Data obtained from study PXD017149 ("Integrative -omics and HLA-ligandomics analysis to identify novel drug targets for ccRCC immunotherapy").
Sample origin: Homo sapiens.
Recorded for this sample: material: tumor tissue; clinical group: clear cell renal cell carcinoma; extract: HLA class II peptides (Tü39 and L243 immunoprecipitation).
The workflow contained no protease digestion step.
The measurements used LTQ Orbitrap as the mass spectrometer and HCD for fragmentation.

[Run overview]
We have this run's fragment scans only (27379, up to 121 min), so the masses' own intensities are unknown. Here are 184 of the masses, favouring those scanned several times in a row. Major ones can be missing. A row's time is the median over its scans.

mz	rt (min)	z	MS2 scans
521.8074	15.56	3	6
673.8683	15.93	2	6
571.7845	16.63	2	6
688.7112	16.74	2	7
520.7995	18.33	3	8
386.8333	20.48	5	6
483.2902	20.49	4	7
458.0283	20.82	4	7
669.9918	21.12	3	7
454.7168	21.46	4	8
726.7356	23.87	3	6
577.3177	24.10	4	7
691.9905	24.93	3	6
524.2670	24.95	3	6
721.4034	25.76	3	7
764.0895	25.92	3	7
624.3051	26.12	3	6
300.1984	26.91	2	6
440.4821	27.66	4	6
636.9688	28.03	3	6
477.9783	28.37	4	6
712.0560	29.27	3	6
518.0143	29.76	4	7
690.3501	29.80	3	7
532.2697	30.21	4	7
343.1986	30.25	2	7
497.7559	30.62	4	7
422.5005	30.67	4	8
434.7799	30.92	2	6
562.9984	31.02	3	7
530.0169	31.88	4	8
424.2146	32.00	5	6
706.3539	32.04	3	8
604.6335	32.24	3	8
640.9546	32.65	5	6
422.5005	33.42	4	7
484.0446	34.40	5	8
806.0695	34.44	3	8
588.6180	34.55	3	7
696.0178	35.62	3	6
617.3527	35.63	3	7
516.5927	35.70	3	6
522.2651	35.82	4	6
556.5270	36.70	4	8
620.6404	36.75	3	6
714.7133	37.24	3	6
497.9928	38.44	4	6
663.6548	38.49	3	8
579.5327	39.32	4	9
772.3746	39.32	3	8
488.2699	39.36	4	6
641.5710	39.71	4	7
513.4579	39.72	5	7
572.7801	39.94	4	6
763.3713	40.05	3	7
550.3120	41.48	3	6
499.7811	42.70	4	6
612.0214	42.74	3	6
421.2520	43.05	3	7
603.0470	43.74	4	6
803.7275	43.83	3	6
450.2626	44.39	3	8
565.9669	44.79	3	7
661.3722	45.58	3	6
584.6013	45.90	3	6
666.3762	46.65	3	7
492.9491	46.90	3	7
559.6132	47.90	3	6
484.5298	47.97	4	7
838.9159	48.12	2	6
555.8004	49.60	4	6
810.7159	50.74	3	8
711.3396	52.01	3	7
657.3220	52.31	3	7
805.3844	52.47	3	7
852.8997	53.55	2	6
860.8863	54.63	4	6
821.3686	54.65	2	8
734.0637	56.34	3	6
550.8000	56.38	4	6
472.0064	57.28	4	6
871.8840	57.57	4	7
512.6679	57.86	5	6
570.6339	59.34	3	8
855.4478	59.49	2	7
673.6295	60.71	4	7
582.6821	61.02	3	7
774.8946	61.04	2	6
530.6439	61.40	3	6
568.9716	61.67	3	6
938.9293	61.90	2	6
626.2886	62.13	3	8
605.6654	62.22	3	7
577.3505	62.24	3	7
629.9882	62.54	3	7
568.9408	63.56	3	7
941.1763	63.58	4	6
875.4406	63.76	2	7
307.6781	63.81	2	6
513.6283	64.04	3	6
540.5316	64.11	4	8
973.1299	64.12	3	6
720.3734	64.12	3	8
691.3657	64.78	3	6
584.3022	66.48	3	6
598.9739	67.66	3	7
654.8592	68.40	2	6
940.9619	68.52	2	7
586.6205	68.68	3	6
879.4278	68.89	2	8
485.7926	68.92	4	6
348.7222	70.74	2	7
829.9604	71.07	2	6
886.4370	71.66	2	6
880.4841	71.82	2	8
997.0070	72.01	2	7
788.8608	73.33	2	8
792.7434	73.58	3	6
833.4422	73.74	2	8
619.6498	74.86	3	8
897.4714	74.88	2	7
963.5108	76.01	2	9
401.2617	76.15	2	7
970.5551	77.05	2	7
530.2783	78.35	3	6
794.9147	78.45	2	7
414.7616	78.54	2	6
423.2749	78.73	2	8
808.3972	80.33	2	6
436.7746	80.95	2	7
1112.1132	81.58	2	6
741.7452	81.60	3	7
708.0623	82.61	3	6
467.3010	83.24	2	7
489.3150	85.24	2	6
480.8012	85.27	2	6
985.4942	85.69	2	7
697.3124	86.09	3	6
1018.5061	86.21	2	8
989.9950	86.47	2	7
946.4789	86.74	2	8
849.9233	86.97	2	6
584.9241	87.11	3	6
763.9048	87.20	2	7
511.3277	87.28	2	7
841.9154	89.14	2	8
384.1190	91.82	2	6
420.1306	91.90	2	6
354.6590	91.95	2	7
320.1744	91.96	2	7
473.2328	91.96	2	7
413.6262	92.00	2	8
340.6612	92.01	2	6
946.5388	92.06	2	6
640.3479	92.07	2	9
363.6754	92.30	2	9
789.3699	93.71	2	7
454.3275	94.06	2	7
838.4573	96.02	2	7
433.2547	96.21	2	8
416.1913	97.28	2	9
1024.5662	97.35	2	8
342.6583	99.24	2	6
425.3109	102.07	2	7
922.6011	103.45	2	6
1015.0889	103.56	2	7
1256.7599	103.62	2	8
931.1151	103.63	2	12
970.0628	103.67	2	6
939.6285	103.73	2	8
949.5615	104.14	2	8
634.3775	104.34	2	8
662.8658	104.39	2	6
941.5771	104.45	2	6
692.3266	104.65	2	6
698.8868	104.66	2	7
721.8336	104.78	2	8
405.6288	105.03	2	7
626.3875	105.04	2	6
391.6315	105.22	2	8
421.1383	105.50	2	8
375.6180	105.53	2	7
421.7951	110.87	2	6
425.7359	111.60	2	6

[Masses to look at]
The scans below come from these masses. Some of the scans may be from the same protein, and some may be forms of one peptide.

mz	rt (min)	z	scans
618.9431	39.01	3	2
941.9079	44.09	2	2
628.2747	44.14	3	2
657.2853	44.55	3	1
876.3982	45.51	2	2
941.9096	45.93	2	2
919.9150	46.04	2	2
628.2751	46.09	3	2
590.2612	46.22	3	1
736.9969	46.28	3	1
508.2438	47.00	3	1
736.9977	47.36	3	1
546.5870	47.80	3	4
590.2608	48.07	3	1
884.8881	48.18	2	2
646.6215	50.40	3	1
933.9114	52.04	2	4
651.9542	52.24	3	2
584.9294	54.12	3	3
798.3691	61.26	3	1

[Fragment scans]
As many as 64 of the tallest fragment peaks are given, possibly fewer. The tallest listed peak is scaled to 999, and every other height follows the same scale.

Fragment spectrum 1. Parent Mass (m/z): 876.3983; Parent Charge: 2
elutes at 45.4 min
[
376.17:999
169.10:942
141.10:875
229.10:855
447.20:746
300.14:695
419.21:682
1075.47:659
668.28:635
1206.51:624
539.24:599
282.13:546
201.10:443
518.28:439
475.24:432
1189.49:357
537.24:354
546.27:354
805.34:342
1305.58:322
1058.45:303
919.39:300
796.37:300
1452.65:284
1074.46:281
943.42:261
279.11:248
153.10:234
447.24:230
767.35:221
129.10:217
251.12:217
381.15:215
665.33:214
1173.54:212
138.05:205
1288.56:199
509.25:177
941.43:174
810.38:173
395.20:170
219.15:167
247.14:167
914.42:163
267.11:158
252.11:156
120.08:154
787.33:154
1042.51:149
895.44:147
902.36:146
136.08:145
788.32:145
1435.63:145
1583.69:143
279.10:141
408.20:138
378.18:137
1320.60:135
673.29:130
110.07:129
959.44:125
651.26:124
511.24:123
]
Proposed sequence: APMFVMGVNHEKYDN (very strong)
Source protein: Glyceraldehyde-3-phosphate dehydrogenase (GAPDH, P04406)
Fragment annotation:
539.24  y4+
668.28  y5+
805.34  y6+
919.39  y7+
1075.47  y9+
1206.51  y10+
1305.58  y11+
1452.65  y12+
1583.69  y13+
169.10  b2+
300.14  b3+
447.20  b4+
546.27  b5+
651.26  y5-NH3+
787.33  y6-H2O+
788.32  y6-NH3+
902.36  y7-NH3+
1058.45  y9-NH3+
1189.49  y10-NH3+
1288.56  y11-NH3+
1435.63  y12-NH3+
282.13  b3-H2O+
141.10  a2+
419.21  a4+
518.28  a5+
201.10  internal PM-CO
219.15  internal FV-CO
229.10  internal PM
247.14  internal FV
251.12  internal MF-CO
252.11  internal NH
267.11  internal HE
279.10  internal YD
279.11  internal MF
376.17  internal PMF
378.18  internal MFV
381.15  internal NHE
395.20  internal HEK
408.20  internal GVNH
475.24  internal PMFV
509.25  internal NHEK
110.07  H immonium
120.08  F immonium
136.08  Y immonium

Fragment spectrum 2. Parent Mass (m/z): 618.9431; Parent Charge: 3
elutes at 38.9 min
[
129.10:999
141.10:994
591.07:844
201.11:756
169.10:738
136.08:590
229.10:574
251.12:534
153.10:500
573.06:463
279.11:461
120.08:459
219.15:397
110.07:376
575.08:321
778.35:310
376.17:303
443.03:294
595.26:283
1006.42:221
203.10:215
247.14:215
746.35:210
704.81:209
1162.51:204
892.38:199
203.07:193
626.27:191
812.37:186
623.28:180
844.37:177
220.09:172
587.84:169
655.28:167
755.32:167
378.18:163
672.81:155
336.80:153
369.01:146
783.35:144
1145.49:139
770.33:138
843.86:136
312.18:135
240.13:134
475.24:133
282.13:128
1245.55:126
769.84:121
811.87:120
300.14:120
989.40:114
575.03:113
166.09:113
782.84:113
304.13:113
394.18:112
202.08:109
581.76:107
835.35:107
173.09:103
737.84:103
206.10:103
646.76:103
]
Proposed sequence: APMFVM[+15.9949]GVNHEKYDNS (very strong)
Source protein: Glyceraldehyde-3-phosphate dehydrogenase (GAPDH, P04406)
Fragment annotation:
220.09  y2+
626.27  y5+
755.32  y6+
892.38  y7+
1006.42  y8+
1162.51  y10+
581.76  y10++
655.28  y11++
704.81  y12++
778.35  y13++
843.86  y14++
595.26  y15+++
169.10  b2+
300.14  b3+
202.08  y2-H2O+
203.07  y2-NH3+
989.40  y8-NH3+
1145.49  y10-NH3+
1245.55  y11-CH4SO+
623.28  y11-CH4SO++
646.76  y11-NH3++
672.81  y12-CH4SO++
746.35  y13-CH4SO++
811.87  y14-CH4SO++
835.35  y14-NH3++
282.13  b3-H2O+
141.10  a2+
304.13  internal VM[+15.9949]G
376.17  internal PMF
378.18  internal MFV
394.18  internal FVM[+15.9949]
475.24  internal PMFV
110.07  H immonium
120.08  F immonium
136.08  Y immonium
812.37  y14-CH4SO++ M+1
844.37  y14++ M+1

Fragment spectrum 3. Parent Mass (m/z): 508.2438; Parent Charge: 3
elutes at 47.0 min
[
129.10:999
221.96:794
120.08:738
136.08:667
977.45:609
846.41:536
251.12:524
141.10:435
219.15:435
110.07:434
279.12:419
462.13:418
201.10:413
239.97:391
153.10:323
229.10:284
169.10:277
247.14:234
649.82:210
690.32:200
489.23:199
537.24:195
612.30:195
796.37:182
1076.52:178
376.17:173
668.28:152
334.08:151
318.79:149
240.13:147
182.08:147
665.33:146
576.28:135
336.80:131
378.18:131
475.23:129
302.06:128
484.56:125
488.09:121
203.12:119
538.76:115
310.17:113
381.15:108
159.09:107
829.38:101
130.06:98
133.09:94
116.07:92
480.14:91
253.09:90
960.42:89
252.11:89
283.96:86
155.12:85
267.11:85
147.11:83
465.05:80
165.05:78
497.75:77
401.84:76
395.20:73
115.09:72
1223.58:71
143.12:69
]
Compared with scan 1, the neutral mass is about 229.07 Da lighter. The peaks in common include scan 1's b2+. Shifted by that mass: scan 1's y4+ to 310.17 (y2+ here), y6+ to 576.28 (y4+ here), y7+ to 690.32 (y5+ here), y9+ to 846.41 (y7+ here), y10+ to 977.45 (y8+ here).
Proposed sequence: APMFVMGVNHEKY (very strong)
Source protein: Glyceraldehyde-3-phosphate dehydrogenase (GAPDH, P04406)
Fragment annotation:
182.08  y1+
310.17  y2+
576.28  y4+
690.32  y5+
846.41  y7+
977.45  y8+
489.23  y8++
1076.52  y9+
538.76  y9++
1223.58  y10+
612.30  y10++
484.56  y12+++
169.10  b2+
829.38  y7-NH3+
960.42  y8-NH3+
141.10  a2+
376.17  internal PMF
378.18  internal MFV
381.15  internal NHE
395.20  internal HEK
475.23  internal PMFV
110.07  H immonium
120.08  F immonium
136.08  Y immonium

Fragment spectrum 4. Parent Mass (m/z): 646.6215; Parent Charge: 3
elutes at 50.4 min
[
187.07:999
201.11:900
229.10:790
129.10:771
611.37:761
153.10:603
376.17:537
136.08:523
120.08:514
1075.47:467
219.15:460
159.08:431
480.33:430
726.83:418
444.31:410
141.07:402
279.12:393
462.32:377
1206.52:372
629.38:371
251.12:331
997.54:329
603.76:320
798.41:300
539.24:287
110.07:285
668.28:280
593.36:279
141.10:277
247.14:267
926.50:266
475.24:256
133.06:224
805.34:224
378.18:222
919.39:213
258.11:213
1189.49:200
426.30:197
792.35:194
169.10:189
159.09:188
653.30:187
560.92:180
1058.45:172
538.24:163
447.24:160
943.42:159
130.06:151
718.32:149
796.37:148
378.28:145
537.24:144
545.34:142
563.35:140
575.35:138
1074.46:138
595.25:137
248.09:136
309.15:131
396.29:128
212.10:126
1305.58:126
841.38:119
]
Relative to scan 1, this peptide measures about 186.06 Da heavier. Shared peaks include scan 1's y4+, y5+, y6+, y7+, y9+, y10+ and y11+.
Proposed sequence: ADAPMFVMGVNHEKYDN (very strong)
Source protein: Glyceraldehyde-3-phosphate dehydrogenase (GAPDH, P04406)
Fragment annotation:
133.06  y1+
248.09  y2+
539.24  y4+
668.28  y5+
805.34  y6+
919.39  y7+
1075.47  y9+
538.24  y9++
1206.52  y10+
603.76  y10++
1305.58  y11+
653.30  y11++
726.83  y12++
792.35  y13++
560.92  y14+++
187.07  b2+
258.11  b3+
1058.45  y9-NH3+
1189.49  y10-NH3+
595.25  y10-NH3++
718.32  y12-NH3++
159.08  a2+
376.17  internal PMF
378.18  internal MFV
475.24  internal PMFV
110.07  H immonium
120.08  F immonium
136.08  Y immonium

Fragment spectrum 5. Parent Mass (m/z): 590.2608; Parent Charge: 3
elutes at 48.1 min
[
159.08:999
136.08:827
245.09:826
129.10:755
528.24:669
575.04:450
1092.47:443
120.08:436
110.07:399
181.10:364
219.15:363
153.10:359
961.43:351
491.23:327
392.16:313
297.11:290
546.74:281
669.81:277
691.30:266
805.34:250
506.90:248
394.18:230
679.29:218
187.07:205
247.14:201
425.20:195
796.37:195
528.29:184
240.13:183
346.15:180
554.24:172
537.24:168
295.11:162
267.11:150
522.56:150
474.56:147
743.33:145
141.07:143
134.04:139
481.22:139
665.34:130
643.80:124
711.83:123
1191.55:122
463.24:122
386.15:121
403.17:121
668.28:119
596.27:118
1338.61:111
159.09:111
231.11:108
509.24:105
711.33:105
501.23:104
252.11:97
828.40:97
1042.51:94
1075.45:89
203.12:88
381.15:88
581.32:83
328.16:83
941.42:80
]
Proposed sequence: DAPM[+15.9949]FVMGVNHEKYD (very strong)
Source protein: Glyceraldehyde-3-phosphate dehydrogenase (GAPDH, P04406)
Fragment annotation:
134.04  y1+
297.11  y2+
425.20  y3+
554.24  y4+
691.30  y5+
346.15  y5++
805.34  y6+
403.17  y6++
961.43  y8+
481.22  y8++
1092.47  y9+
546.74  y9++
1191.55  y10+
596.27  y10++
1338.61  y11+
669.81  y11++
743.33  y12++
528.24  y13+++
187.07  b2+
1075.45  y9-NH3+
711.33  y12-CH4SO++
159.08  a2+
219.15  internal FV-CO
245.09  internal PM[+15.9949]
247.14  internal FV
252.11  internal NH
267.11  internal M[+15.9949]F-CO
295.11  internal M[+15.9949]F
381.15  internal NHE
392.16  internal PM[+15.9949]F
394.18  internal M[+15.9949]FV
491.23  internal PM[+15.9949]FV
509.24  internal NHEK
679.29  internal PM[+15.9949]FVMG
110.07  H immonium
120.08  F immonium
136.08  Y immonium
711.83  y12-CH4SO++ M+1

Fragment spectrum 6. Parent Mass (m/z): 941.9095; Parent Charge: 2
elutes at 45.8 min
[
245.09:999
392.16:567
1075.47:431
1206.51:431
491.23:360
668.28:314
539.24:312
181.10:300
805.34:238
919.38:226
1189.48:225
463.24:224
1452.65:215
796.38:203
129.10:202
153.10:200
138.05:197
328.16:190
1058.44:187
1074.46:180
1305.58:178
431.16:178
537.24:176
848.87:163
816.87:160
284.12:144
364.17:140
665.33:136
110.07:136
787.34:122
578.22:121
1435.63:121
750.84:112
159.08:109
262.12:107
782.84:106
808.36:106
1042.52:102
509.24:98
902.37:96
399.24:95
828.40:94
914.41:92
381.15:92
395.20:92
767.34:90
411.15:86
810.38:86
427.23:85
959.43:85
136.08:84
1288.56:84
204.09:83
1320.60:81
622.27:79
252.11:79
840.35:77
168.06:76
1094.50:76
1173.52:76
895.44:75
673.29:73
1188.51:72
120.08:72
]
Relative to scan 5, the neutral mass is about 114.04 Da heavier. Shifted by that mass: that scan's y2+ to 411.15 (y3+ here), y3+ to 539.24 (y4+ here), y4+ to 668.28 (y5+ here), y5+ to 805.34 (y6+ here), y6+ to 919.38 (y7+ here).
Proposed sequence: DAPM[+15.9949]FVMGVNHEKYDN (very strong)
Source protein: Glyceraldehyde-3-phosphate dehydrogenase (GAPDH, P04406)
Fragment annotation:
411.15  y3+
539.24  y4+
668.28  y5+
805.34  y6+
919.38  y7+
1075.47  y9+
1206.51  y10+
1305.58  y11+
1452.65  y12+
848.87  y14++
284.12  b3+
431.16  b4+
578.22  b5+
787.34  y6-H2O+
902.37  y7-NH3+
1058.44  y9-NH3+
1188.51  y10-H2O+
1189.48  y10-NH3+
1288.56  y11-NH3+
1435.63  y12-NH3+
816.87  y14-CH4SO++
840.35  y14-NH3++
159.08  a2+
245.09  internal PM[+15.9949]
252.11  internal NH
381.15  internal NHE
392.16  internal PM[+15.9949]F
395.20  internal HEK
491.23  internal PM[+15.9949]FV
509.24  internal NHEK
622.27  internal PM[+15.9949]FVM
110.07  H immonium
120.08  F immonium
136.08  Y immonium

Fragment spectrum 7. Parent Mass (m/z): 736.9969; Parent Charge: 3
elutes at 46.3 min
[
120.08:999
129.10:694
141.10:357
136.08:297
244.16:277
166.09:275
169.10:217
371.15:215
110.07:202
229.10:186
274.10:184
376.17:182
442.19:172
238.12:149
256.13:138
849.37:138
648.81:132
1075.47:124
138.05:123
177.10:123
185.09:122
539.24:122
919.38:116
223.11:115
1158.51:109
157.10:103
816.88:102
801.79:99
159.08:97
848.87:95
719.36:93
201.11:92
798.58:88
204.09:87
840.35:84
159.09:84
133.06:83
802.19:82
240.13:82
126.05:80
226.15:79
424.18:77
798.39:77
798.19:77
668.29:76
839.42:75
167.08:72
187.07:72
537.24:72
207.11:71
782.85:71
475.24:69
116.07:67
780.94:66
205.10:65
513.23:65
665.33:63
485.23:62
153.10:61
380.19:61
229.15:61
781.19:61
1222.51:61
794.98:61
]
Compared with scan 6, the neutral mass is about 326.16 Da heavier. The peaks in common include that scan's y4+, y5+, y7+, y9+ and y14++.
Proposed sequence: APSADAPMFVM[+15.9949]GVNHEKYDN (strong)
Source protein: Glyceraldehyde-3-phosphate dehydrogenase (GAPDH, P04406)
Fragment annotation:
133.06  y1+
539.24  y4+
668.29  y5+
919.38  y7+
1075.47  y9+
1222.51  y10+
848.87  y14++
169.10  b2+
256.13  b3+
442.19  b5+
513.23  b6+
1158.51  y10-CH4SO+
816.88  y14-CH4SO++
840.35  y14-NH3++
238.12  b3-H2O+
424.18  b5-H2O+
141.10  a2+
485.23  a6+
274.10  internal SAD
371.15  internal PSAD
376.17  internal PMF
475.24  internal PMFV
110.07  H immonium
120.08  F immonium
136.08  Y immonium
849.37  y14++ M+1

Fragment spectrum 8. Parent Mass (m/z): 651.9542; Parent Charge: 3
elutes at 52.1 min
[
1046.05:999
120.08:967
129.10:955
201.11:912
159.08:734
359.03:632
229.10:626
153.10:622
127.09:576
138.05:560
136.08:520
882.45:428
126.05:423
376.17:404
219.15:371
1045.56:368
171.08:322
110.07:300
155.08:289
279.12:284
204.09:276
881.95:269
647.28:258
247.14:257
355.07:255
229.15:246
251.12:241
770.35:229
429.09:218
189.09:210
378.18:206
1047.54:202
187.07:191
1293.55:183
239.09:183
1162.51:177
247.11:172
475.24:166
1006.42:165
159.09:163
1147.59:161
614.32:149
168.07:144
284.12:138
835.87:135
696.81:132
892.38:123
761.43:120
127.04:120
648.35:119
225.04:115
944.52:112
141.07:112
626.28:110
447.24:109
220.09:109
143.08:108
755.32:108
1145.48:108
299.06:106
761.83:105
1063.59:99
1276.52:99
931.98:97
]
Relative to scan 2, the neutral mass is about 99.03 Da heavier. The peaks in common include that scan's y2+, y5+, y6+, y7+, y8+ and y10+.
Proposed sequence: DAPMFVMGVNHEKYDNS (very strong)
Source protein: Glyceraldehyde-3-phosphate dehydrogenase (GAPDH, P04406)
Fragment annotation:
220.09  y2+
626.28  y5+
755.32  y6+
892.38  y7+
1006.42  y8+
1162.51  y10+
1293.55  y11+
647.28  y11++
696.81  y12++
770.35  y13++
835.87  y14++
187.07  b2+
284.12  b3+
1145.48  y10-NH3+
1276.52  y11-NH3+
761.83  y13-NH3++
159.08  a2+
376.17  internal PMF
378.18  internal MFV
475.24  internal PMFV
110.07  H immonium
120.08  F immonium
136.08  Y immonium

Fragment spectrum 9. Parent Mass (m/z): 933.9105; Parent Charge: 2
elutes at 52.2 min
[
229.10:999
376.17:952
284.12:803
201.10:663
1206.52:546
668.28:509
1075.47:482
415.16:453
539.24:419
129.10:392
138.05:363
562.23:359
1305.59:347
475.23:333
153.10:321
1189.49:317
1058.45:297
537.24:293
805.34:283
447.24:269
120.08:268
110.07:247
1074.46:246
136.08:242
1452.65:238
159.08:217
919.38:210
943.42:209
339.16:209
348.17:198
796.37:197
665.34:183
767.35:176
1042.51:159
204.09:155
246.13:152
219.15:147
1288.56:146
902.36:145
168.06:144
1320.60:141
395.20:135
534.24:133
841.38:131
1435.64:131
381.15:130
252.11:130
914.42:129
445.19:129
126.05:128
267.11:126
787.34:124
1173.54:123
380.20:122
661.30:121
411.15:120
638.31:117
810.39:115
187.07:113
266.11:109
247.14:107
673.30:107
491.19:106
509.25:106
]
Relative to scan 6, the neutral mass is about 16.00 Da lighter. The peaks in common include that scan's y4+, y5+, y6+, y7+, y9+, y10+, y11+ and y12+. Moved by the same mass: scan 6's b4+ to 415.16, b5+ to 562.23.
Proposed sequence: DAPMFVMGVNHEKYDN (very strong)
Source protein: Glyceraldehyde-3-phosphate dehydrogenase (GAPDH, P04406)
Fragment annotation:
411.15  y3+
539.24  y4+
668.28  y5+
805.34  y6+
919.38  y7+
1075.47  y9+
1206.52  y10+
1305.59  y11+
1452.65  y12+
187.07  b2+
284.12  b3+
415.16  b4+
562.23  b5+
661.30  b6+
787.34  y6-H2O+
902.36  y7-NH3+
1058.45  y9-NH3+
1189.49  y10-NH3+
1288.56  y11-NH3+
1435.64  y12-NH3+
266.11  b3-H2O+
159.08  a2+
534.24  a5+
201.10  internal PM-CO
219.15  internal FV-CO
229.10  internal PM
247.14  internal FV
252.11  internal NH
267.11  internal HE
376.17  internal PMF
381.15  internal NHE
395.20  internal HEK
475.23  internal PMFV
509.25  internal NHEK
110.07  H immonium
120.08  F immonium
136.08  Y immonium

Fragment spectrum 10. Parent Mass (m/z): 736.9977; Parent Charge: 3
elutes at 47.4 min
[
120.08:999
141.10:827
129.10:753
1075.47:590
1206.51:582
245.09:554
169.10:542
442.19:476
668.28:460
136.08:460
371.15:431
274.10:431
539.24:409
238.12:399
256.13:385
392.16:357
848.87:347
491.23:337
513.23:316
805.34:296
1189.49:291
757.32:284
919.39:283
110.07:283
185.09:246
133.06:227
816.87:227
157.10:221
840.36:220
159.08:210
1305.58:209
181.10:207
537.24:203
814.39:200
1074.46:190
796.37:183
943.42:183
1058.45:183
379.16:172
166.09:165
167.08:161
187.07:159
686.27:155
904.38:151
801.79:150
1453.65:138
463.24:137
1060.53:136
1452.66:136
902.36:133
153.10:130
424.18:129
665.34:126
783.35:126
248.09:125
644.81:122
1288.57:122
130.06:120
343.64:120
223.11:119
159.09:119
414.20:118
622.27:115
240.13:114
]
Same precursor as scan 7. A modification may sit on another residue here, which would move the fragments between the two sites. Shared peaks include that scan's b3+, b5+, b6+, y1+, y4+, y7+, y9+ and y14++.
Proposed sequence: APSADAPM[+15.9949]FVMGVNHEKYDN (very strong)
Source protein: Glyceraldehyde-3-phosphate dehydrogenase (GAPDH, P04406)
Fragment annotation:
133.06  y1+
248.09  y2+
539.24  y4+
805.34  y6+
919.39  y7+
1075.47  y9+
1206.51  y10+
1305.58  y11+
1452.66  y12+
848.87  y14++
169.10  b2+
256.13  b3+
442.19  b5+
513.23  b6+
757.32  b8+
904.38  b9+
902.36  y7-NH3+
1058.45  y9-NH3+
1189.49  y10-NH3+
816.87  y14-CH4SO++
840.36  y14-NH3++
238.12  b3-H2O+
424.18  b5-H2O+
141.10  a2+
414.20  a5+
129.10  internal GV-CO
157.10  internal GV
159.08  internal SA
167.08  internal PS-H2O
185.09  internal PS
187.07  internal AD
245.09  internal PM[+15.9949]
274.10  internal SAD
371.15  internal PSAD
392.16  internal PM[+15.9949]F
491.23  internal PM[+15.9949]FV
622.27  internal PM[+15.9949]FVM
110.07  H immonium
120.08  F immonium
136.08  Y immonium
1453.65  y12+ M+1

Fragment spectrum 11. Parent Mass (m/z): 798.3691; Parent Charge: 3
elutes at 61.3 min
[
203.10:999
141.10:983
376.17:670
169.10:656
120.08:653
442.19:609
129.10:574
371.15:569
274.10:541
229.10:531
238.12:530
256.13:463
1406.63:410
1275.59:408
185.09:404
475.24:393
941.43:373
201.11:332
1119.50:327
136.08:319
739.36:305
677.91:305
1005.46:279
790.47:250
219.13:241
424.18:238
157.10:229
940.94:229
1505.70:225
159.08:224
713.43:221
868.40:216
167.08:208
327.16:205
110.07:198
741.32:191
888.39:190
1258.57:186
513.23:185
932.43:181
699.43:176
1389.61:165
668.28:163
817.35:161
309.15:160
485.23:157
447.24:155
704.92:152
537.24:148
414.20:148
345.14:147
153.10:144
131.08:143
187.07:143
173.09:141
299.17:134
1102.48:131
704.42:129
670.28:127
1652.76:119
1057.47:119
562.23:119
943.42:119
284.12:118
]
Compared with scan 10, the neutral mass is about 184.11 Da heavier. Shared peaks include that scan's b2+, b3+, b5+ and b6+. Shifted by that mass, divided by the ion's charge: scan 10's y14++ to 940.94 (y16++ here).
Proposed sequence: APSADAPMFVMGVNHEKYDNSL (very strong)
Source protein: Glyceraldehyde-3-phosphate dehydrogenase (GAPDH, P04406)
Fragment annotation:
219.13  y2+
739.36  y6+
868.40  y7+
1005.46  y8+
1119.50  y9+
1275.59  y11+
1406.63  y12+
1505.70  y13+
1652.76  y14+
940.94  y16++
169.10  b2+
256.13  b3+
327.16  b4+
442.19  b5+
513.23  b6+
741.32  b8+
888.39  b9+
1102.48  y9-NH3+
1258.57  y11-NH3+
1389.61  y12-NH3+
932.43  y16-NH3++
238.12  b3-H2O+
309.15  b4-H2O+
424.18  b5-H2O+
141.10  a2+
299.17  a4+
414.20  a5+
485.23  a6+
129.10  internal GV-CO
131.08  internal SA-CO
157.10  internal GV
159.08  internal SA
167.08  internal PS-H2O
185.09  internal PS
187.07  internal AD
201.11  internal PM-CO
229.10  internal PM
274.10  internal SAD
284.12  internal DAP
345.14  internal SADA
371.15  internal PSAD
376.17  internal PMF
475.24  internal PMFV
110.07  H immonium
120.08  F immonium
136.08  Y immonium
941.43  y16++ M+1

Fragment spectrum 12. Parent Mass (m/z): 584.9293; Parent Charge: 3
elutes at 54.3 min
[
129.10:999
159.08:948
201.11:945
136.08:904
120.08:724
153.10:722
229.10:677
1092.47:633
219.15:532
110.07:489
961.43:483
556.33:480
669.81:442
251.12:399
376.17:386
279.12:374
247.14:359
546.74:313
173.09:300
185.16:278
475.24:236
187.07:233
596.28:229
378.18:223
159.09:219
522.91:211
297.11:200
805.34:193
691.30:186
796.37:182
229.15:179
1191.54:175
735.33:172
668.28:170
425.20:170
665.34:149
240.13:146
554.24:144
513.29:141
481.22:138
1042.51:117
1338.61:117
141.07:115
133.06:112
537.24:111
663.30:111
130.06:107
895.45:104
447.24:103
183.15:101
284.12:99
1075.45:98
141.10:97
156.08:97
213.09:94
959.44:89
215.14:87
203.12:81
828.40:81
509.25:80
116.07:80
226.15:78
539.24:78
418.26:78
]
Compared with scan 5, this peptide measures about 15.99 Da lighter. Shared peaks include that scan's y8+, y8++, y9+, y9++, y10+, y10++, y11+ and y11++. Moved by the same mass, divided by the ion's charge: scan 5's y12++ to 735.33, y13+++ to 522.91.
Proposed sequence: DAPMFVMGVNHEKYD (very strong)
Source protein: Glyceraldehyde-3-phosphate dehydrogenase (GAPDH, P04406)
Fragment annotation:
297.11  y2+
425.20  y3+
554.24  y4+
691.30  y5+
805.34  y6+
961.43  y8+
481.22  y8++
1092.47  y9+
546.74  y9++
1191.54  y10+
596.28  y10++
1338.61  y11+
669.81  y11++
735.33  y12++
522.91  y13+++
187.07  b2+
284.12  b3+
1075.45  y9-NH3+
159.08  a2+
201.11  internal PM-CO
219.15  internal FV-CO
229.10  internal PM
247.14  internal FV
251.12  internal MF-CO
279.12  internal MF
376.17  internal PMF
378.18  internal MFV
475.24  internal PMFV
509.25  internal NHEK
663.30  internal PMFVMG
110.07  H immonium
120.08  F immonium
136.08  Y immonium

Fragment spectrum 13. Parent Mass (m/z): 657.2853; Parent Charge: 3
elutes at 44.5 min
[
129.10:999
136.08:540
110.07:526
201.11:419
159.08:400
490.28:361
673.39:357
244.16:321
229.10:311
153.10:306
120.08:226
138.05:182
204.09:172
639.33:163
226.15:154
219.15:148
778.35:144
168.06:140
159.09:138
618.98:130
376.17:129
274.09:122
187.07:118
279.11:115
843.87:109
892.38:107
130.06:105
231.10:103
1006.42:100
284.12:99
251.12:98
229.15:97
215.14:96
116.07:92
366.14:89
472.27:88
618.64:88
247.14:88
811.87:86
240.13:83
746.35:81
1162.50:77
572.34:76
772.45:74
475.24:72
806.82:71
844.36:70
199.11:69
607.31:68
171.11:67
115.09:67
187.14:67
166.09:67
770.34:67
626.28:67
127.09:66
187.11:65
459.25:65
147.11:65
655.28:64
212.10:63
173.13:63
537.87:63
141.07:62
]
Compared with scan 8, this peptide measures about 15.99 Da heavier. Shared peaks include that scan's b2+, b3+, y5+, y7+, y8+ and y10+. Moved by the same mass, divided by the ion's charge: scan 8's y11++ to 655.28, y13++ to 778.35, y14++ to 843.87.
Proposed sequence: DAPMFVM[+15.9949]GVNHEKYDNS (very strong)
Source protein: Glyceraldehyde-3-phosphate dehydrogenase (GAPDH, P04406)
Fragment annotation:
626.28  y5+
892.38  y7+
1006.42  y8+
1162.50  y10+
655.28  y11++
778.35  y13++
843.87  y14++
187.07  b2+
284.12  b3+
746.35  y13-CH4SO++
811.87  y14-CH4SO++
159.08  a2+
376.17  internal PMF
475.24  internal PMFV
110.07  H immonium
120.08  F immonium
136.08  Y immonium

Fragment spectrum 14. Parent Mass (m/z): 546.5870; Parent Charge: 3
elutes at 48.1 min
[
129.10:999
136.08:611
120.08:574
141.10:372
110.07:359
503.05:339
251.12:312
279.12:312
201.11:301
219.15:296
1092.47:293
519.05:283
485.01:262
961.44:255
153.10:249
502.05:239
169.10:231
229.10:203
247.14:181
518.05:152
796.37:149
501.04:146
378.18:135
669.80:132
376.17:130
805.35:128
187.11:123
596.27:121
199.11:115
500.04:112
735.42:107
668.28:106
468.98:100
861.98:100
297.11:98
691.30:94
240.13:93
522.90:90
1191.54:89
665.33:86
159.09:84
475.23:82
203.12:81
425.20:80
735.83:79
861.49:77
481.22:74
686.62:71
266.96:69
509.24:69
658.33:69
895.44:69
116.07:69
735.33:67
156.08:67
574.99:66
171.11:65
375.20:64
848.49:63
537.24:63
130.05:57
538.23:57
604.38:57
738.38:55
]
Compared with scan 1, the neutral mass is about 114.04 Da lighter. The peaks in common include that scan's b2+. Moved by the same mass: that scan's y4+ to 425.20 (y3+ here), y6+ to 691.30 (y5+ here), y7+ to 805.35 (y6+ here), y9+ to 961.44 (y8+ here), y10+ to 1092.47 (y9+ here).
Proposed sequence: APMFVMGVNHEKYD (very strong)
Source protein: Glyceraldehyde-3-phosphate dehydrogenase (GAPDH, P04406)
Fragment annotation:
297.11  y2+
425.20  y3+
691.30  y5+
805.35  y6+
961.44  y8+
481.22  y8++
1092.47  y9+
1191.54  y10+
596.27  y10++
735.33  y12++
522.90  y13+++
169.10  b2+
141.10  a2+
376.17  internal PMF
378.18  internal MFV
475.23  internal PMFV
509.24  internal NHEK
110.07  H immonium
120.08  F immonium
136.08  Y immonium
735.83  y12++ M+1

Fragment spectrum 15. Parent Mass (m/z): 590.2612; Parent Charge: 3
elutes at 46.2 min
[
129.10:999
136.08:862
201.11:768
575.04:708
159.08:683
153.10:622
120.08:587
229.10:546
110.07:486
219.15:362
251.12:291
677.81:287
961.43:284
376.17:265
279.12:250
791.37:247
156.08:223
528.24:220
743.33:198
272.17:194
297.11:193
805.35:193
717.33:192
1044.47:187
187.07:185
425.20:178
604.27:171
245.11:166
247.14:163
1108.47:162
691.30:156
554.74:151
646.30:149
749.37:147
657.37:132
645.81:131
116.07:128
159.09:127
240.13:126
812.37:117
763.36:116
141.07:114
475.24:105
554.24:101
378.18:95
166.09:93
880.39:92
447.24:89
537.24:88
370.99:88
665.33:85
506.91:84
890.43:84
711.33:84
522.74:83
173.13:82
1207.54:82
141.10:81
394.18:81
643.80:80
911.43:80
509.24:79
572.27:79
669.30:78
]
Same precursor as scan 5, but 2 min earlier. A modification may sit on another residue here, which would move the fragments between the two sites. Recurring here: that scan's y2+, y3+, y4+, y5+, y6+, y8+, y12++ and y13+++.
Proposed sequence: DAPMFVM[+15.9949]GVNHEKYD (very strong)
Source protein: Glyceraldehyde-3-phosphate dehydrogenase (GAPDH, P04406)
Fragment annotation:
297.11  y2+
425.20  y3+
554.24  y4+
691.30  y5+
805.35  y6+
961.43  y8+
1108.47  y9+
554.74  y9++
1207.54  y10+
604.27  y10++
677.81  y11++
743.33  y12++
528.24  y13+++
187.07  b2+
1044.47  y9-CH4SO+
522.74  y9-CH4SO++
572.27  y10-CH4SO++
645.81  y11-CH4SO++
669.30  y11-NH3++
711.33  y12-CH4SO++
159.08  a2+
376.17  internal PMF
378.18  internal MFV
394.18  internal FVM[+15.9949]
475.24  internal PMFV
509.24  internal NHEK
110.07  H immonium
120.08  F immonium
136.08  Y immonium

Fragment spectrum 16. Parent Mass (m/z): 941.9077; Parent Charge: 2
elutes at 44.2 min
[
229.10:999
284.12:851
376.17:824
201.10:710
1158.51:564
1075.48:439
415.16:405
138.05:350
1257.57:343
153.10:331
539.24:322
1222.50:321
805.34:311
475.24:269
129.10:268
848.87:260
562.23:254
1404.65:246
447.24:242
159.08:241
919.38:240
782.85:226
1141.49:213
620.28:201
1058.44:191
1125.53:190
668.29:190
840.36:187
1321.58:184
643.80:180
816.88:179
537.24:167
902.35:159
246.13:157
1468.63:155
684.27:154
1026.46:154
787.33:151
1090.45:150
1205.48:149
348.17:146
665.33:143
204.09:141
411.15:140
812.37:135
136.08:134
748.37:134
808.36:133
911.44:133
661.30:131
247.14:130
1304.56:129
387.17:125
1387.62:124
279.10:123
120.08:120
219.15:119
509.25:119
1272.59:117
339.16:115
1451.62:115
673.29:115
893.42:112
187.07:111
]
Same precursor as scan 6, but 2 min earlier. A modification may sit on another residue here, which would move the fragments between the two sites. The peaks in common include that scan's b3+, y3+, y4+, y5+, y6+, y7+, y9+ and y14++.
Proposed sequence: DAPMFVM[+15.9949]GVNHEKYDN (very strong)
Source protein: Glyceraldehyde-3-phosphate dehydrogenase (GAPDH, P04406)
Fragment annotation:
411.15  y3+
539.24  y4+
668.29  y5+
805.34  y6+
919.38  y7+
1075.48  y9+
1222.50  y10+
1321.58  y11+
848.87  y14++
187.07  b2+
284.12  b3+
415.16  b4+
562.23  b5+
661.30  b6+
787.33  y6-H2O+
902.35  y7-NH3+
1058.44  y9-NH3+
1158.51  y10-CH4SO+
1205.48  y10-NH3+
1257.57  y11-CH4SO+
1304.56  y11-NH3+
1404.65  y12-CH4SO+
1451.62  y12-NH3+
816.88  y14-CH4SO++
840.36  y14-NH3++
159.08  a2+
387.17  a4+
376.17  internal PMF
475.24  internal PMFV
509.25  internal NHEK
120.08  F immonium
136.08  Y immonium

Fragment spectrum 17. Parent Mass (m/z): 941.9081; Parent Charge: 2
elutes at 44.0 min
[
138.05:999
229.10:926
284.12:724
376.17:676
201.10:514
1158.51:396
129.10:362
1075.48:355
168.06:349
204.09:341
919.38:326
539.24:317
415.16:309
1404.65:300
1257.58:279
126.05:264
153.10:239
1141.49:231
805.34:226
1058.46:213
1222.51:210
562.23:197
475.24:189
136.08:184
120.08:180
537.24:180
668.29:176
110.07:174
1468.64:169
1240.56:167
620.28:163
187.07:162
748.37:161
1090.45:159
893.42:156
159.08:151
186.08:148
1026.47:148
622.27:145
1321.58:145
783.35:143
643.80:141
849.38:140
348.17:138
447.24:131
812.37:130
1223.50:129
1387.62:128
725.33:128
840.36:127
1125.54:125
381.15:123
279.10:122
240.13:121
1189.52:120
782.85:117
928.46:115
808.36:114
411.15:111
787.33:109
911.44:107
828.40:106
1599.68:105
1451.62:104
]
Same precursor as scan 16 and at about the same time. Recurring here: scan 16's y3+, y4+, y5+, y6+, y7+, y9+, y10+ and y11+.
Proposed sequence: DAPMFVM[+15.9949]GVNHEKYDN (very strong)
Source protein: Glyceraldehyde-3-phosphate dehydrogenase (GAPDH, P04406)
Fragment annotation:
411.15  y3+
539.24  y4+
668.29  y5+
805.34  y6+
919.38  y7+
1075.48  y9+
1222.51  y10+
1321.58  y11+
1468.64  y12+
1599.68  y13+
187.07  b2+
284.12  b3+
415.16  b4+
562.23  b5+
787.33  y6-H2O+
1058.46  y9-NH3+
1158.51  y10-CH4SO+
1257.58  y11-CH4SO+
1404.65  y12-CH4SO+
1451.62  y12-NH3+
840.36  y14-NH3++
159.08  a2+
376.17  internal PMF
381.15  internal NHE
475.24  internal PMFV
622.27  internal PMFVM[+15.9949]
110.07  H immonium
120.08  F immonium
136.08  Y immonium

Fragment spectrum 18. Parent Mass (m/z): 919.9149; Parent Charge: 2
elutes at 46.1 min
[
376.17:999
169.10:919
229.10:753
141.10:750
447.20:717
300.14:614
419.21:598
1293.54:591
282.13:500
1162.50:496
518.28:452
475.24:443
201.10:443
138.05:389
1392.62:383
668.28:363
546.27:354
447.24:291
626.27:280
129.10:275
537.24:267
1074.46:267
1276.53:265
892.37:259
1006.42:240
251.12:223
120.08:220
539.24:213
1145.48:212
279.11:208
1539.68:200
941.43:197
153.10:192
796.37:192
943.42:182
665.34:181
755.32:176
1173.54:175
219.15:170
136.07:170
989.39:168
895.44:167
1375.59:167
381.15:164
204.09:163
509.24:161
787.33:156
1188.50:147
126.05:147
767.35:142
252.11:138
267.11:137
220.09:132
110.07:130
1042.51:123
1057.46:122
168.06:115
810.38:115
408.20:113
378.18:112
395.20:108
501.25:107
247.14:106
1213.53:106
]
Relative to scan 2, the neutral mass is about 15.99 Da lighter. Recurring here: scan 2's b2+, b3+, y2+, y5+, y6+, y7+, y8+ and y10+.
Proposed sequence: APMFVMGVNHEKYDNS (very strong)
Source protein: Glyceraldehyde-3-phosphate dehydrogenase (GAPDH, P04406)
Fragment annotation:
220.09  y2+
626.27  y5+
755.32  y6+
892.37  y7+
1006.42  y8+
1162.50  y10+
1293.54  y11+
1392.62  y12+
1539.68  y13+
169.10  b2+
300.14  b3+
447.20  b4+
546.27  b5+
1213.53  b11+
989.39  y8-NH3+
1145.48  y10-NH3+
1276.53  y11-NH3+
1375.59  y12-NH3+
282.13  b3-H2O+
141.10  a2+
419.21  a4+
518.28  a5+
201.10  internal PM-CO
219.15  internal FV-CO
229.10  internal PM
247.14  internal FV
251.12  internal MF-CO
252.11  internal NH
267.11  internal HE
279.11  internal MF
376.17  internal PMF
378.18  internal MFV
381.15  internal NHE
395.20  internal HEK
408.20  internal GVNH
475.24  internal PMFV
509.24  internal NHEK
110.07  H immonium
120.08  F immonium
136.07  Y immonium

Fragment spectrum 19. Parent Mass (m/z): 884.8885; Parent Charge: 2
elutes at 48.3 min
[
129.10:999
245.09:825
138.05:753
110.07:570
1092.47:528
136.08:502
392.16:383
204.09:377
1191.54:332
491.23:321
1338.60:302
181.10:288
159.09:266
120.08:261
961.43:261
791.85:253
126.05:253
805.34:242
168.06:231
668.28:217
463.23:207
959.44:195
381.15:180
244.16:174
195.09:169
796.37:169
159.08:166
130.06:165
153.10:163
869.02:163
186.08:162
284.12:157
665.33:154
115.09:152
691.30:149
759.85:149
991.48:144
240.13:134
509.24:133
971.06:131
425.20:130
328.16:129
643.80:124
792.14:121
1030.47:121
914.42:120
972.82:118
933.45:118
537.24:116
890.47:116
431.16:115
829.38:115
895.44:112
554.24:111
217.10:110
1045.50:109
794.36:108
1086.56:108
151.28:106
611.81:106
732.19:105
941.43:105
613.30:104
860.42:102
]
Same neutral mass as scan 15, in a different charge state, but 2 min later. A modification may sit on another residue here, which would move the fragments between the two sites. The peaks in common include that scan's y3+, y4+, y5+, y6+ and y8+.
Proposed sequence: DAPM[+15.9949]FVMGVNHEKYD (very strong)
Source protein: Glyceraldehyde-3-phosphate dehydrogenase (GAPDH, P04406)
Fragment annotation:
425.20  y3+
554.24  y4+
691.30  y5+
805.34  y6+
961.43  y8+
1092.47  y9+
1191.54  y10+
1338.60  y11+
791.85  y13++
284.12  b3+
431.16  b4+
759.85  y13-CH4SO++
159.08  a2+
381.15  internal NHE
392.16  internal PM[+15.9949]F
491.23  internal PM[+15.9949]FV
509.24  internal NHEK
110.07  H immonium
120.08  F immonium
136.08  Y immonium

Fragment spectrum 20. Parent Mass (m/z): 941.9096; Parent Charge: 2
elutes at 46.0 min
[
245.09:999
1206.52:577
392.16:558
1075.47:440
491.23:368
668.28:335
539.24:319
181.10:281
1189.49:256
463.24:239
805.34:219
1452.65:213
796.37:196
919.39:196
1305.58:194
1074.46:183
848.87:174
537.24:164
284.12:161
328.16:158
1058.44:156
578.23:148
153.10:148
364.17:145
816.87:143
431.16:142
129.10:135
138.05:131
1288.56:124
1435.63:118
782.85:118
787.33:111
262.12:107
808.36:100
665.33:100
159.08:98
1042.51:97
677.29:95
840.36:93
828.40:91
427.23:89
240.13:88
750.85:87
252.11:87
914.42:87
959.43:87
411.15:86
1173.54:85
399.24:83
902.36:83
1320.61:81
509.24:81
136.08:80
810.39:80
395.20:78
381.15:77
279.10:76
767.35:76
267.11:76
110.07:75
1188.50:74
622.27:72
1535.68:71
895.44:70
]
The same precursor as scan 6 and at about the same time. The peaks in common include scan 6's y5+, y6+, y7+, y9+, y10+, y11+, y12+ and y14++.
Proposed sequence: DAPM[+15.9949]FVMGVNHEKYDN (very strong)
Source protein: Glyceraldehyde-3-phosphate dehydrogenase (GAPDH, P04406)
Fragment annotation:
411.15  y3+
539.24  y4+
668.28  y5+
805.34  y6+
919.39  y7+
1075.47  y9+
1206.52  y10+
1305.58  y11+
1452.65  y12+
848.87  y14++
284.12  b3+
431.16  b4+
578.23  b5+
677.29  b6+
787.33  y6-H2O+
902.36  y7-NH3+
1058.44  y9-NH3+
1188.50  y10-H2O+
1189.49  y10-NH3+
1288.56  y11-NH3+
1435.63  y12-NH3+
816.87  y14-CH4SO++
840.36  y14-NH3++
159.08  a2+
245.09  internal PM[+15.9949]
252.11  internal NH
267.11  internal HE
279.10  internal YD
381.15  internal NHE
392.16  internal PM[+15.9949]F
395.20  internal HEK
491.23  internal PM[+15.9949]FV
509.24  internal NHEK
622.27  internal PM[+15.9949]FVM
110.07  H immonium
136.08  Y immonium

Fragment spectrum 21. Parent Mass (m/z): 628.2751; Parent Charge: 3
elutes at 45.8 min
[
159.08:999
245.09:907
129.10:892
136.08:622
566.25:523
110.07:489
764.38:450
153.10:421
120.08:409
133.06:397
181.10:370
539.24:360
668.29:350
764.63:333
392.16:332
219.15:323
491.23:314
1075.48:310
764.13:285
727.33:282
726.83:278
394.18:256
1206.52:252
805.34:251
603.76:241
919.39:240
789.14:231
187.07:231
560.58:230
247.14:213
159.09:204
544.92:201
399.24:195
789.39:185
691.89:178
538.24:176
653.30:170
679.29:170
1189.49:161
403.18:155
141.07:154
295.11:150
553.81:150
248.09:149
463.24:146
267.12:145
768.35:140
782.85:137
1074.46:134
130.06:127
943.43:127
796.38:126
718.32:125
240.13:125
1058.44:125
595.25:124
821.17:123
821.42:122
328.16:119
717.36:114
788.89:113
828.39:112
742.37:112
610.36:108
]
The same neutral mass as scan 6, in a different charge state and at about the same time. The peaks in common include that scan's y4+, y5+, y6+, y7+, y9+ and y10+.
Proposed sequence: DAPM[+15.9949]FVMGVNHEKYDN (very strong)
Source protein: Glyceraldehyde-3-phosphate dehydrogenase (GAPDH, P04406)
Fragment annotation:
133.06  y1+
248.09  y2+
539.24  y4+
668.29  y5+
805.34  y6+
403.18  y6++
919.39  y7+
1075.48  y9+
538.24  y9++
1206.52  y10+
603.76  y10++
653.30  y11++
726.83  y12++
566.25  y14+++
187.07  b2+
1058.44  y9-NH3+
1189.49  y10-NH3+
595.25  y10-NH3++
718.32  y12-NH3++
159.08  a2+
219.15  internal FV-CO
245.09  internal PM[+15.9949]
247.14  internal FV
267.12  internal M[+15.9949]F-CO
295.11  internal M[+15.9949]F
392.16  internal PM[+15.9949]F
394.18  internal M[+15.9949]FV
491.23  internal PM[+15.9949]FV
679.29  internal PM[+15.9949]FVMG
110.07  H immonium
120.08  F immonium
136.08  Y immonium
727.33  y12++ M+1

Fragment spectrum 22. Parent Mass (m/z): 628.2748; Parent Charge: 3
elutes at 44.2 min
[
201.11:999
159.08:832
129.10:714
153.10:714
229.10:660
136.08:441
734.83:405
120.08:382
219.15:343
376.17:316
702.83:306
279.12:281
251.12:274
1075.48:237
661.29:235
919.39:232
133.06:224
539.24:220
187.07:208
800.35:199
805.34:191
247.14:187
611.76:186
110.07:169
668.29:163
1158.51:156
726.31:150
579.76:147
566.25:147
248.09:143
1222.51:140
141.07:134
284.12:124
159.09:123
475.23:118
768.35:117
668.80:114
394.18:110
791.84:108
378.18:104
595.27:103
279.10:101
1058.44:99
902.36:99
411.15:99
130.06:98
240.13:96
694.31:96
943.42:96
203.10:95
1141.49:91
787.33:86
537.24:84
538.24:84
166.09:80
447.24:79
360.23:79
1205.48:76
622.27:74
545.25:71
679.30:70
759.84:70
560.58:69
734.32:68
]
Same precursor as scan 21, but 2 min earlier. A modification may sit on another residue here, which would move the fragments between the two sites. The peaks in common include that scan's y2+, y4+, y5+, y6+, y7+, y9+, y9++ and y14+++.
Proposed sequence: DAPMFVM[+15.9949]GVNHEKYDN (very strong)
Source protein: Glyceraldehyde-3-phosphate dehydrogenase (GAPDH, P04406)
Fragment annotation:
133.06  y1+
248.09  y2+
411.15  y3+
539.24  y4+
668.29  y5+
805.34  y6+
919.39  y7+
1075.48  y9+
538.24  y9++
1222.51  y10+
611.76  y10++
734.83  y12++
800.35  y13++
566.25  y14+++
187.07  b2+
284.12  b3+
661.29  b6+
787.33  y6-H2O+
902.36  y7-NH3+
1058.44  y9-NH3+
1158.51  y10-CH4SO+
1205.48  y10-NH3+
579.76  y10-CH4SO++
702.83  y12-CH4SO++
726.31  y12-NH3++
768.35  y13-CH4SO++
791.84  y13-NH3++
159.08  a2+
622.27  precursor-H2O+++
201.11  internal PM-CO
219.15  internal FV-CO
229.10  internal PM
247.14  internal FV
251.12  internal MF-CO
279.10  internal YD
279.12  internal MF
376.17  internal PMF
378.18  internal MFV
394.18  internal FVM[+15.9949]
475.23  internal PMFV
679.30  internal PMFVM[+15.9949]G
110.07  H immonium
120.08  F immonium
136.08  Y immonium

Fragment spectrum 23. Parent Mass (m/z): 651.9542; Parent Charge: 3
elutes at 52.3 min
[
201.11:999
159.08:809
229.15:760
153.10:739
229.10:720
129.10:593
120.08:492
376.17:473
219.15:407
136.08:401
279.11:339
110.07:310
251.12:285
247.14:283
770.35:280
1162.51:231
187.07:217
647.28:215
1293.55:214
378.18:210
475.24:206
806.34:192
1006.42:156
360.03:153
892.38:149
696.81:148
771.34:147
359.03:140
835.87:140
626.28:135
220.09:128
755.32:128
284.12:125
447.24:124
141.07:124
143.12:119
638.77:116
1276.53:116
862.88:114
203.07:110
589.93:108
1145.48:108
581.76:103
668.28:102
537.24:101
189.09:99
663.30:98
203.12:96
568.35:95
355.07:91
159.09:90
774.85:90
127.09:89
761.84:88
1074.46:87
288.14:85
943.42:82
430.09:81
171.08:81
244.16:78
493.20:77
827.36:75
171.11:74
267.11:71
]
Same precursor as scan 8 and at about the same time. The peaks in common include scan 8's y7+, y8+, y10+, y11+, y11++, y12++, y13++ and y14++.
Proposed sequence: DAPMFVMGVNHEKYDNS (very strong)
Source protein: Glyceraldehyde-3-phosphate dehydrogenase (GAPDH, P04406)
Fragment annotation:
220.09  y2+
626.28  y5+
755.32  y6+
892.38  y7+
1006.42  y8+
1162.51  y10+
581.76  y10++
1293.55  y11+
647.28  y11++
696.81  y12++
770.35  y13++
835.87  y14++
589.93  y15+++
187.07  b2+
284.12  b3+
203.07  y2-NH3+
1145.48  y10-NH3+
1276.53  y11-NH3+
638.77  y11-NH3++
761.84  y13-NH3++
827.36  y14-NH3++
159.08  a2+
288.14  internal VMG
376.17  internal PMF
378.18  internal MFV
475.24  internal PMFV
663.30  internal PMFVMG
110.07  H immonium
120.08  F immonium
136.08  Y immonium

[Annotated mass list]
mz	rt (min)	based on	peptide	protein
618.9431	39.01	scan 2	APMFVM[+15.9949]GVNHEKYDNS	GAPDH
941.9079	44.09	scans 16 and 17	DAPMFVM[+15.9949]GVNHEKYDN	GAPDH
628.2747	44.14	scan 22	DAPMFVM[+15.9949]GVNHEKYDN	GAPDH
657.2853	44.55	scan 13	DAPMFVM[+15.9949]GVNHEKYDNS	GAPDH
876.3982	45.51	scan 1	APMFVMGVNHEKYDN	GAPDH
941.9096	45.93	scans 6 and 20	DAPM[+15.9949]FVMGVNHEKYDN	GAPDH
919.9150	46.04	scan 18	APMFVMGVNHEKYDNS	GAPDH
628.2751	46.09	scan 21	DAPM[+15.9949]FVMGVNHEKYDN	GAPDH
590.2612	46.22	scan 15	DAPMFVM[+15.9949]GVNHEKYD	GAPDH
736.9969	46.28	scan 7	APSADAPMFVM[+15.9949]GVNHEKYDN	GAPDH
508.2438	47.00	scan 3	APMFVMGVNHEKY	GAPDH
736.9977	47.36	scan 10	APSADAPM[+15.9949]FVMGVNHEKYDN	GAPDH
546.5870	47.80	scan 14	APMFVMGVNHEKYD	GAPDH
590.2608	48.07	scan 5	DAPM[+15.9949]FVMGVNHEKYD	GAPDH
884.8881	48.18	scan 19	DAPM[+15.9949]FVMGVNHEKYD	GAPDH
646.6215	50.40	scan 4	ADAPMFVMGVNHEKYDN	GAPDH
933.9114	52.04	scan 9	DAPMFVMGVNHEKYDN	GAPDH
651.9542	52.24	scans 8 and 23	DAPMFVMGVNHEKYDNS	GAPDH
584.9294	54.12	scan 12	DAPMFVMGVNHEKYD	GAPDH
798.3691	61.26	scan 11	APSADAPMFVMGVNHEKYDNSL	GAPDH

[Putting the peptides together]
- Scans 1, 2, 3, 4, 5, 6, 7, 8, 9, 10, 11, 12, 13, 14, 15, 16, 17, 18, 19, 20, 21, 22 and 23: 10 peptides of Glyceraldehyde-3-phosphate dehydrogenase (GAPDH, P04406). These scans cover residues 123-144 of its 335 residues.